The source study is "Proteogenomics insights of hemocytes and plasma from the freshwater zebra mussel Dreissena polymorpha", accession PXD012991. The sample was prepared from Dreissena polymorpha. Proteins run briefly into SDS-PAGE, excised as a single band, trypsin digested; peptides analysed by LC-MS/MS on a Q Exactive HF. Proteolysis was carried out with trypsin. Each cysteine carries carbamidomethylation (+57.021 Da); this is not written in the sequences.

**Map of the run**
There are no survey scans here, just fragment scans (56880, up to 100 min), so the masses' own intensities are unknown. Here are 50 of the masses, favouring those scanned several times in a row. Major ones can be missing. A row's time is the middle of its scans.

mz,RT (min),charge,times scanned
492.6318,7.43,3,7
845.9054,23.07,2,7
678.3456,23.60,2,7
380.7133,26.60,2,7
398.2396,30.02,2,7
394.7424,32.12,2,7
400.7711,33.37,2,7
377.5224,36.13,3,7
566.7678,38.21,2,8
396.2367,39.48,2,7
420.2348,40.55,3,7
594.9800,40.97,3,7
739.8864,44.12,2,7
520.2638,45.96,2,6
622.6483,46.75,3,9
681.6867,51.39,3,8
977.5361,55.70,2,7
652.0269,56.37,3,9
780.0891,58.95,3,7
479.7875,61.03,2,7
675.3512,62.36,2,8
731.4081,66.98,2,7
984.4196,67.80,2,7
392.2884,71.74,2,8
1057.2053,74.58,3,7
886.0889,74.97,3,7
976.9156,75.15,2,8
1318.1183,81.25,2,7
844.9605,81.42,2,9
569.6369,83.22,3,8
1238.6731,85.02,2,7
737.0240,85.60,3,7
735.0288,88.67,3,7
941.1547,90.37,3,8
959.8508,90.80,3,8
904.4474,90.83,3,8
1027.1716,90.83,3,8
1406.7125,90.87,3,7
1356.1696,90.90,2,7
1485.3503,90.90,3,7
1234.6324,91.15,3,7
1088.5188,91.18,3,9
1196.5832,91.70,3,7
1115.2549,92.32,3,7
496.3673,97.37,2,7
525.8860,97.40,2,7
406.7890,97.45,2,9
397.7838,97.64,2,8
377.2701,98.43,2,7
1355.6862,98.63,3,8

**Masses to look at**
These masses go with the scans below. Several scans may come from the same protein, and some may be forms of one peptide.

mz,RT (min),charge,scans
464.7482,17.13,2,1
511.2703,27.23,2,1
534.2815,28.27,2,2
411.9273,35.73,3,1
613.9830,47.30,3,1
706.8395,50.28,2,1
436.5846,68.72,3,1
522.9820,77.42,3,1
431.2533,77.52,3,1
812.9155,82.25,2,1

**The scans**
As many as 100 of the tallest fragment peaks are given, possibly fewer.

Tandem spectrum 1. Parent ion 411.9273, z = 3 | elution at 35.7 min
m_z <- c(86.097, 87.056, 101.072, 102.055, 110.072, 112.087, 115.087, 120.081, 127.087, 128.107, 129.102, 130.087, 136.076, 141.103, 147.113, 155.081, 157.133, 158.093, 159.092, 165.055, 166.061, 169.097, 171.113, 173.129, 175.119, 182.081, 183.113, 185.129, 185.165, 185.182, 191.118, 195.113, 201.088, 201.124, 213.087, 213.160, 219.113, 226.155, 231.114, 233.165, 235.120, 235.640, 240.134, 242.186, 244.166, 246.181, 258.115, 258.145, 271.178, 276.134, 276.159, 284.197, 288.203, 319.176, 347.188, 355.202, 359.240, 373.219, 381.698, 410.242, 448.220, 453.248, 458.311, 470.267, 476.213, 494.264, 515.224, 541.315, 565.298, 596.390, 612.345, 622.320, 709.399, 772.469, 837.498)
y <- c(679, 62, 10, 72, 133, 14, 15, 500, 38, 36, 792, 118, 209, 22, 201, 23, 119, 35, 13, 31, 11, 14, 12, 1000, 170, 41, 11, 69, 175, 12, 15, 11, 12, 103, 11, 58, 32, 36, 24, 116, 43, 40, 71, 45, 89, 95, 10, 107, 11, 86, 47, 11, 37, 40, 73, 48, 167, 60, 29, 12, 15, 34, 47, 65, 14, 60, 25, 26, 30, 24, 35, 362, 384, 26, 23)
Shortlist:
#1 VLALKPAAPPTR (99%)
Source protein: Chorein N-terminal domain-containing protein (DPMN_029313, A0A9D4LYH3)
Assignments:
imm(L/I): 86.097
imm(R-NH3): 112.087
y1-NH3: 158.093
y1: 175.119
a2: 185.165
b2: 213.160
y4^2: 235.640
internal-PAA: 240.134
b3: 284.197
y7^2: 355.202
y3: 373.219
y8-H2O^2: 410.242
y4-NH3: 453.248
y4: 470.267
y5: 541.315
y6: 612.345
y7: 709.399
y8: 837.498

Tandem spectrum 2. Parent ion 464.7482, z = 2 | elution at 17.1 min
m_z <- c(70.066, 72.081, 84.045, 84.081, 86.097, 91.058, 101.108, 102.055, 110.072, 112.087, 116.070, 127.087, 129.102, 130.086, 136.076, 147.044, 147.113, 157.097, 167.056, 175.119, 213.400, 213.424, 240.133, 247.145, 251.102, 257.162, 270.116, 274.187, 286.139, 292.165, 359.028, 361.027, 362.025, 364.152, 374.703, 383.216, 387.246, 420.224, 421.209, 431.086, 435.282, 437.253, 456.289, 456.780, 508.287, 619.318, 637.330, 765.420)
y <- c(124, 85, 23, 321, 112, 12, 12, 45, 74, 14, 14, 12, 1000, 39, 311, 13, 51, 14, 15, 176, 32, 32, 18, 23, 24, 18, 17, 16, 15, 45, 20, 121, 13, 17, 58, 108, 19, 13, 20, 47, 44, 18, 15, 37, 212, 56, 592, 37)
Shortlist:
#1 YKEAYVR (99%)
Source protein: Chorein N-terminal domain-containing protein (DPMN_029313, A0A9D4LYH3)
Assignments:
imm(V): 72.081
imm(E-H2O): 84.045
imm(K-NH3): 84.081
imm(K): 101.108
imm(E): 102.055
imm(R-NH3): 112.087
imm(Y): 136.076
y1: 175.119
y2-NH3: 257.162
y2: 274.187
b2: 292.165
internal-EAY: 364.152
y6-NH3^2: 374.703
y6^2: 383.216
y3-NH3: 420.224
b3: 421.209
y3: 437.253
y4: 508.287
y5-H2O: 619.318
y5: 637.330
y6: 765.420

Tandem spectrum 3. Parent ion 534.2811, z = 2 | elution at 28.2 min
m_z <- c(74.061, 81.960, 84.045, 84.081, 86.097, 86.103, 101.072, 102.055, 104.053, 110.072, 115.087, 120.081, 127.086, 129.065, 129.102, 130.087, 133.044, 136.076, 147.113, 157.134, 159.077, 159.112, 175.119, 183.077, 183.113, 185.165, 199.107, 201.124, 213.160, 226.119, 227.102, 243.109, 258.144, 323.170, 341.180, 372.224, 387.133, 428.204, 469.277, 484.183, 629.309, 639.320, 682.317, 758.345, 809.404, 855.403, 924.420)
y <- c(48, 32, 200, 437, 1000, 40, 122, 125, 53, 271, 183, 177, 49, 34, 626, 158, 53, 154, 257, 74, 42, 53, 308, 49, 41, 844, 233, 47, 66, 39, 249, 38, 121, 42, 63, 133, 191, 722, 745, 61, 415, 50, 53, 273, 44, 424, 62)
Shortlist:
#1 VLPECPPQK (99%)
Source protein: Src kinase-associated phosphoprotein 2 (DPMN_081584, A0A9D3Y668)
Assignments:
imm(E-H2O): 84.045
imm(K-NH3): 84.081
imm(L/I): 86.097
imm(Q): 101.072
imm(E): 102.055
y1-H2O: 129.102
y1-NH3: 130.087
imm(C(cam)): 133.044
y1: 147.113
a2: 185.165
internal-PE-CO: 199.107
b2: 213.160
internal-PQ: 226.119
internal-PE: 227.102
y2-NH3: 258.144
internal-PPQ: 323.170
y3: 372.224
internal-PEC: 387.133
y7^2: 428.204
y4: 469.277
internal-PECP: 484.183
y5: 629.309
y6: 758.345
y7: 855.403

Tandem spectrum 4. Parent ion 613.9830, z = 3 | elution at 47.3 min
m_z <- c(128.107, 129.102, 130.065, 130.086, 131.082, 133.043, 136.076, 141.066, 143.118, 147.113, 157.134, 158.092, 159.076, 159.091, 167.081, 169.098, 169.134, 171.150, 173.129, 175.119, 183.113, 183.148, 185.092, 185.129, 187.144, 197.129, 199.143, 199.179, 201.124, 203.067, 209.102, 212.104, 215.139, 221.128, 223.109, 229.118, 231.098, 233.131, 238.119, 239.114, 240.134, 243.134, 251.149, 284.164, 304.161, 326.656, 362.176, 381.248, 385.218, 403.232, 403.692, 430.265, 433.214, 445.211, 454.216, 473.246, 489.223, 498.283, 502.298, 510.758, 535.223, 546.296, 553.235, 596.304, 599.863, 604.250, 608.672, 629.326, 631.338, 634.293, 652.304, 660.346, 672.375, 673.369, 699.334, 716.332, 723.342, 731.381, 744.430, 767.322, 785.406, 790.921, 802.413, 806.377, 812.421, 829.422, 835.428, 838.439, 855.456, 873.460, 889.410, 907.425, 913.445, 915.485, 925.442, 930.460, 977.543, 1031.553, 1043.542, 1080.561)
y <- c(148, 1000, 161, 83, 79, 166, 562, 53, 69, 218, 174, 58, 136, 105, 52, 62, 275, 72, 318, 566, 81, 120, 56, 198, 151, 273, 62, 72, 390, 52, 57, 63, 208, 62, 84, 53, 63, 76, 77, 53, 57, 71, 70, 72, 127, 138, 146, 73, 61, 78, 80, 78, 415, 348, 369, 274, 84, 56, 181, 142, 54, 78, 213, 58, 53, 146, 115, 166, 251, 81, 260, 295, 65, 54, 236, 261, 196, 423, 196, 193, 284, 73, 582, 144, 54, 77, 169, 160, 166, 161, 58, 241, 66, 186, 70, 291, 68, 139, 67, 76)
Shortlist:
#1 HAENTVATTLAANIGSNR (99%)
Source protein: VWFD domain-containing protein (DPMN_057009, A0A9D4HU52)
Assignments:
y1-NH3: 158.092
y1: 175.119
b2: 209.102
b6^2: 326.656
b7^2: 362.176
b8-H2O^2: 403.692
y4: 433.214
b9-H2O^2: 454.216
b10-H2O^2: 510.758
b5-H2O: 535.223
y5: 546.296
b5: 553.235
b6-H2O: 634.293
b6: 652.304
y6: 660.346
b7: 723.342
y7: 731.381
y8: 802.413
b8-H2O: 806.377
b9-H2O: 907.425
y9: 915.485
b9: 925.442

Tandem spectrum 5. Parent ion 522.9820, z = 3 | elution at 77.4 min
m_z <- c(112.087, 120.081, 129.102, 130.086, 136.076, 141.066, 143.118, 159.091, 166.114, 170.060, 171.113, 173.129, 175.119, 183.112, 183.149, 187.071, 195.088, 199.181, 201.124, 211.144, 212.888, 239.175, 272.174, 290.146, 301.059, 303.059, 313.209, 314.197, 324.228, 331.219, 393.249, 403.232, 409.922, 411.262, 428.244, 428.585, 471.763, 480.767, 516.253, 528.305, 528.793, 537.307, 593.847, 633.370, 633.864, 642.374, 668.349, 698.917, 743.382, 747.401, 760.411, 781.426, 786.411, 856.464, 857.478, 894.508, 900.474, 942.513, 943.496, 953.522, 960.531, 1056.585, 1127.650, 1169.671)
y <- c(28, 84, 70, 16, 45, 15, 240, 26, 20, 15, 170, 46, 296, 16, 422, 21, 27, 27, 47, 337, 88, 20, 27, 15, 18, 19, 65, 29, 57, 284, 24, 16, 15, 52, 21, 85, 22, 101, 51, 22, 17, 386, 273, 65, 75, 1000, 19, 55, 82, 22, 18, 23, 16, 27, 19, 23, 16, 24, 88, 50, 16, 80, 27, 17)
Shortlist:
#1 GLIPLLSLNISDRR (99%)
Source protein: Chorein N-terminal domain-containing protein (DPMN_029313, A0A9D4LYH3)
Assignments:
imm(R-NH3): 112.087
a2: 143.118
y2^2: 166.114
b2: 171.113
internal-LS-CO: 173.129
y1: 175.119
internal-LS-H2O: 183.112
internal-IP-CO: 183.149
internal-LS: 201.124
internal-IP: 211.144
y2-H2O: 313.209
y2-NH3: 314.197
internal-LIP: 324.228
y2: 331.219
internal-PLLS: 411.262
y11^3: 428.585
y8-H2O^2: 471.763
y8^2: 480.767
y4-NH3: 516.253
y9-H2O^2: 528.305
y9-NH3^2: 528.793
y9^2: 537.307
y10^2: 593.847
y11-H2O^2: 633.370
y11-NH3^2: 633.864
y11^2: 642.374
y12^2: 698.917
y6-NH3: 743.382
y6: 760.411
y7-NH3: 856.464
y8-H2O: 942.513
y8-NH3: 943.496
y8: 960.531
y9-NH3: 1056.585
y10-NH3: 1169.671

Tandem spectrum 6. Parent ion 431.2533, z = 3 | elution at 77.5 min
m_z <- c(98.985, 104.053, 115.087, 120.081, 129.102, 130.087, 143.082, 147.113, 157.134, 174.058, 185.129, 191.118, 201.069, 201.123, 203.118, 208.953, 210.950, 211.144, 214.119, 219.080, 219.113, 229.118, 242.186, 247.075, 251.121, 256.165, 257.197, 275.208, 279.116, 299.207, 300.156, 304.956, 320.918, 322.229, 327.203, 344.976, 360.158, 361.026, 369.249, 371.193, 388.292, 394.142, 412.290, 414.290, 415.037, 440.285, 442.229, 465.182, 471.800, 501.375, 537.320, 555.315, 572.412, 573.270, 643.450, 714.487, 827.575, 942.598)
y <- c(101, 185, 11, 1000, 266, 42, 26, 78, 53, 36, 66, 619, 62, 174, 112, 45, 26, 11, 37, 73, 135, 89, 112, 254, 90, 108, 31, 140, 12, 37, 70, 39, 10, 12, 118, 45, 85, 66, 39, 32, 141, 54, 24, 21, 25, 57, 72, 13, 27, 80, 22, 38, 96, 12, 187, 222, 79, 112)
Shortlist:
#1 AFMDLAAAILKK (99%)
Source protein: Ras-related protein Rab-10 (DPMN_082337, A0A9D4BHC5)
Assignments:
imm(M): 104.053
internal-AA-CO: 115.087
imm(F): 120.081
y1-H2O: 129.102
y1-NH3: 130.087
internal-AA: 143.082
y1: 147.113
internal-LA-CO: 157.134
internal-LA: 185.129
a2: 191.118
internal-DL-CO: 201.123
internal-AAA: 214.119
internal-MD-CO: 219.080
b2: 219.113
internal-DL: 229.118
internal-LK: 242.186
internal-MD: 247.075
internal-FM-CO: 251.121
internal-LAA: 256.165
y2-H2O: 257.197
y2: 275.208
internal-FM: 279.116
internal-DLA: 300.156
y6^2: 322.229
internal-LAAA: 327.203
internal-MDL: 360.158
internal-AAIL: 369.249
internal-DLAA: 371.193
y3: 388.292
internal-FMD: 394.142
y8^2: 414.290
b4: 465.182
y9^2: 471.800
y4: 501.375
y10^2: 537.320
y5: 572.412
y6: 643.450
y7: 714.487
y8: 827.575
y9: 942.598

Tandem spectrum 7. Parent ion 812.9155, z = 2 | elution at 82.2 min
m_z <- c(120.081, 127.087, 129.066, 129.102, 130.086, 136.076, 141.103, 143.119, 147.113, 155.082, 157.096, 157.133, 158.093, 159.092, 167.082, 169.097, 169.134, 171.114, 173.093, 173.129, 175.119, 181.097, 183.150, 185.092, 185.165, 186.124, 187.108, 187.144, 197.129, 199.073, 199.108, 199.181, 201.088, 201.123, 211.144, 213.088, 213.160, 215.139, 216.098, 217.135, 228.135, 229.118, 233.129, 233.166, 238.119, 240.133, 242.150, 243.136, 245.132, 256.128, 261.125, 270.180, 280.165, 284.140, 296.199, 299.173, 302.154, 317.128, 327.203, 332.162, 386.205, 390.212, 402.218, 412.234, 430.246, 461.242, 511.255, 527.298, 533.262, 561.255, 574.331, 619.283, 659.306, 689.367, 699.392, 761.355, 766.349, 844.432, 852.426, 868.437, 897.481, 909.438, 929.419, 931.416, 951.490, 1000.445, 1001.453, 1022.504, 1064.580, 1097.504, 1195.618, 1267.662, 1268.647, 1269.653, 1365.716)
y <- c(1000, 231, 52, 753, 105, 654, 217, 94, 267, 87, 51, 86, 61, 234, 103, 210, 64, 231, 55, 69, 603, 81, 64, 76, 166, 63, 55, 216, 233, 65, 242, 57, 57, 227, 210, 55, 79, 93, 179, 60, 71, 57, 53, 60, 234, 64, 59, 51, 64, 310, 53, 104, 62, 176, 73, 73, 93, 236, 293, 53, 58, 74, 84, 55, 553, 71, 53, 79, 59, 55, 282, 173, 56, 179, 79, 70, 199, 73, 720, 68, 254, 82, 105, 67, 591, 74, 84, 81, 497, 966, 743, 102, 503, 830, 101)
Shortlist:
#1 GAMGIMLVYDITNAR (99%)
Source protein: Ras-related protein Rab-10 (DPMN_082337, A0A9D4BHC5)
Assignments:
b2: 129.066
imm(Y): 136.076
y1-NH3: 158.093
y1: 175.119
internal-MGI: 302.154
b4: 317.128
y4: 461.242
a6: 533.262
b6: 561.255
y5: 574.331
y6: 689.367
y7: 852.426
y8: 951.490
y9: 1064.580
y10: 1195.618
y12: 1365.716

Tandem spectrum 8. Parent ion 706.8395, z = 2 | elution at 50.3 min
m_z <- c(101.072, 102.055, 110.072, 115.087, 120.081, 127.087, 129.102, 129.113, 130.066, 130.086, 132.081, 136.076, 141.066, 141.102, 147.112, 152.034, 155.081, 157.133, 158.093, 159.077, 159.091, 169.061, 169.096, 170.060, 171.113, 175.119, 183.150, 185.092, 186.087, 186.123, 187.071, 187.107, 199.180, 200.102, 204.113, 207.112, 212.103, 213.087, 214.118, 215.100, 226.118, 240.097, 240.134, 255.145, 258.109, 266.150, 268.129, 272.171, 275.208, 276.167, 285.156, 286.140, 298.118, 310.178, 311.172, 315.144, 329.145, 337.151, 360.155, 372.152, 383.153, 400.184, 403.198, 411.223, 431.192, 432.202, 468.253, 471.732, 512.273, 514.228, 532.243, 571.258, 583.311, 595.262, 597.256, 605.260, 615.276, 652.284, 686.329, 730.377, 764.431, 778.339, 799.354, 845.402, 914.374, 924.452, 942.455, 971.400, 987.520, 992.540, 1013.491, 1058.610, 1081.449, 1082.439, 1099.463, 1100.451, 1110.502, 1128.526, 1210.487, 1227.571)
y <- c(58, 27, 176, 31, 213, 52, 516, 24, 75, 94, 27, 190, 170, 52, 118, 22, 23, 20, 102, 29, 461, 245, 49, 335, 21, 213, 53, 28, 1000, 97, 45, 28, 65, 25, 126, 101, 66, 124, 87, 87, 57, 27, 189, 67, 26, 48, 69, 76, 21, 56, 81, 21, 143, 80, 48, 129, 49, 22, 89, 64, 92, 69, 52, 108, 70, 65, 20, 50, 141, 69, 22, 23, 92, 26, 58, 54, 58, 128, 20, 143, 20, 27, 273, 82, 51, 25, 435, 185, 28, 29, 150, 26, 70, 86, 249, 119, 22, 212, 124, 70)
Shortlist:
#1 ANVDAPDFATTYK (99%)
Source protein: Chorein N-terminal domain-containing protein (DPMN_029313, A0A9D4LYH3)
Assignments:
imm(F): 120.081
y1-H2O: 129.102
y1-NH3: 130.086
imm(Y): 136.076
y1: 147.112
a2: 158.093
b2-NH3: 169.061
b2: 186.087
b3-NH3: 268.129
b3: 285.156
internal-VDA: 286.140
y2: 310.178
internal-NVD: 329.145
internal-PDF: 360.155
b4-NH3: 383.153
b4: 400.184
y3: 411.223
internal-APDF: 431.192
y8^2: 471.732
y4: 512.273
internal-PDFAT: 532.243
y5: 583.311
y6: 730.377
y7: 845.402
y8-H2O: 924.452
y8: 942.455
y9: 1013.491
y10-H2O: 1110.502
y10: 1128.526
y11: 1227.571

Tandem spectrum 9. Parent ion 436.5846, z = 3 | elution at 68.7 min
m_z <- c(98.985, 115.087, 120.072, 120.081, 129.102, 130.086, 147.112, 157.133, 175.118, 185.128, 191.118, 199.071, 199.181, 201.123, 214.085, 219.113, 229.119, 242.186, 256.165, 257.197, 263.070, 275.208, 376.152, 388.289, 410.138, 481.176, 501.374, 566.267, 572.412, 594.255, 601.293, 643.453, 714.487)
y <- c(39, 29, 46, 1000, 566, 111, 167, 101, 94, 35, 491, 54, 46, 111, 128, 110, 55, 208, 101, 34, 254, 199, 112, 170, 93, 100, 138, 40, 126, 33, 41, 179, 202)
Compared with scan 6, the neutral mass is about 15.99 Da heavier. The peaks in common include scan 6's b2, y1, y2, y3, y4, y5, y6 and y7. Shifted by that mass: scan 6's b4 to 481.176.
Shortlist:
#1 AFM[Oxidation]DLAAAILKK (99%)
Source protein: Ras-related protein Rab-10 (DPMN_082337, A0A9D4BHC5)
Assignments:
imm(F): 120.081
y1-H2O: 129.102
y1-NH3: 130.086
y1: 147.112
internal-LA-CO: 157.133
internal-LA: 185.128
a2: 191.118
internal-DL-CO: 201.123
b2: 219.113
internal-DL: 229.119
internal-LK: 242.186
internal-LAA: 256.165
y2-H2O: 257.197
internal-M[Oxidation]D: 263.070
y2: 275.208
internal-M[Oxidation]DL: 376.152
y3: 388.289
internal-FM[Oxidation]D: 410.138
b4: 481.176
y4: 501.374
a5: 566.267
y5: 572.412
b5: 594.255
b6-CH4SO: 601.293
y6: 643.453
y7: 714.487

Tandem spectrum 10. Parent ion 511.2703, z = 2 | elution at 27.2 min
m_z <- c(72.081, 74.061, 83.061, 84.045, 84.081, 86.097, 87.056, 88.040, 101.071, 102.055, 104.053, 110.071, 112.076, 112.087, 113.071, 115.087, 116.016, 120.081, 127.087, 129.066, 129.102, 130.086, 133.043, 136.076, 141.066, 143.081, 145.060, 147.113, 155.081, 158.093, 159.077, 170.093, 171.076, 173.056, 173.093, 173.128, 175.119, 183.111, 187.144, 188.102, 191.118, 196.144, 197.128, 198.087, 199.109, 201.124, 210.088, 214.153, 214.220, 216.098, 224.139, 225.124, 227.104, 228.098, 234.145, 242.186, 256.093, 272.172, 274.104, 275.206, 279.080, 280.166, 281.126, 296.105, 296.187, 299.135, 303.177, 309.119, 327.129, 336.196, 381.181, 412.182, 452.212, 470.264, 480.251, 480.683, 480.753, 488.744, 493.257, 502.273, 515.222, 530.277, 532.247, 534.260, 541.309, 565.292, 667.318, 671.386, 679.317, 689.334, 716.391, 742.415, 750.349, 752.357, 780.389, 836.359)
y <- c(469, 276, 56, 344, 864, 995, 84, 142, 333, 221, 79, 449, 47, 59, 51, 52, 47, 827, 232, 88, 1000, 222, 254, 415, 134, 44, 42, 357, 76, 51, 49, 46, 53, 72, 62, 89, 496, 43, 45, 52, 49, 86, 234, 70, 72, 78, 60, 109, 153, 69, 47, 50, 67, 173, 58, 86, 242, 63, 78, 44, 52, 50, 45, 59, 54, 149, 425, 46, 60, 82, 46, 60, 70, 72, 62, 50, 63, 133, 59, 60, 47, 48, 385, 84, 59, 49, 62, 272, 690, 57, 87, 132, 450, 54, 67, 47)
Shortlist:
#1 QLSQLAM[Oxidation]SK (85%)
#2 another sequence or form (15%)
Source protein: Chorein N-terminal domain-containing protein (DPMN_029313, A0A9D4LYH3)
Assignments:
imm(Q-NH3): 84.045
imm(K-NH3): 84.081
imm(L/I): 86.097
a1: 101.071
imm(M): 104.053
y1-H2O: 129.102
y1-NH3: 130.086
y1: 147.113
a2: 214.153
b2-H2O: 224.139
b2-NH3: 225.124
y2: 234.145
y3: 381.181
y4: 452.212
parent-H2O^2: 502.273
y5: 565.292
y7-CH4SO: 716.391
y7: 780.389

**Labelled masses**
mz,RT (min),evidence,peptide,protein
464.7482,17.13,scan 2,YKEAYVR,Chorein N-terminal domain-containing protein (A0A9D4LYH3)
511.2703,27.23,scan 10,QLSQLAM[Oxidation]SK,Chorein N-terminal domain-containing protein (A0A9D4LYH3)
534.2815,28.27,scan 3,VLPECPPQK,Src kinase-associated phosphoprotein 2 (A0A9D3Y668)
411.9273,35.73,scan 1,VLALKPAAPPTR,Chorein N-terminal domain-containing protein (A0A9D4LYH3)
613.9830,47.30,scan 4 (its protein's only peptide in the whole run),HAENTVATTLAANIGSNR,VWFD domain-containing protein (A0A9D4HU52) (rests on one peptide)
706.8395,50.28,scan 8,ANVDAPDFATTYK,Chorein N-terminal domain-containing protein (A0A9D4LYH3)
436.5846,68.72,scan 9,AFM[Oxidation]DLAAAILKK,Ras-related protein Rab-10 (A0A9D4BHC5)
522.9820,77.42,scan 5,GLIPLLSLNISDRR,Chorein N-terminal domain-containing protein (A0A9D4LYH3)
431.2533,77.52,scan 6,AFMDLAAAILKK,Ras-related protein Rab-10 (A0A9D4BHC5)
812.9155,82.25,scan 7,GAMGIMLVYDITNAR,Ras-related protein Rab-10 (A0A9D4BHC5)

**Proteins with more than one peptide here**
- Scans 1, 2, 5, 8 and 10: 5 peptides of Chorein N-terminal domain-containing protein (DPMN_029313, A0A9D4LYH3). These scans cover residues 304-310, 560-568, 713-726, 773-784 and 887-899 of its 946 residues.
- Scans 6, 7 and 9: 2 peptides of Ras-related protein Rab-10 (DPMN_082337, A0A9D4BHC5). These scans cover residues 81-95 and 162-173 of its 199 residues.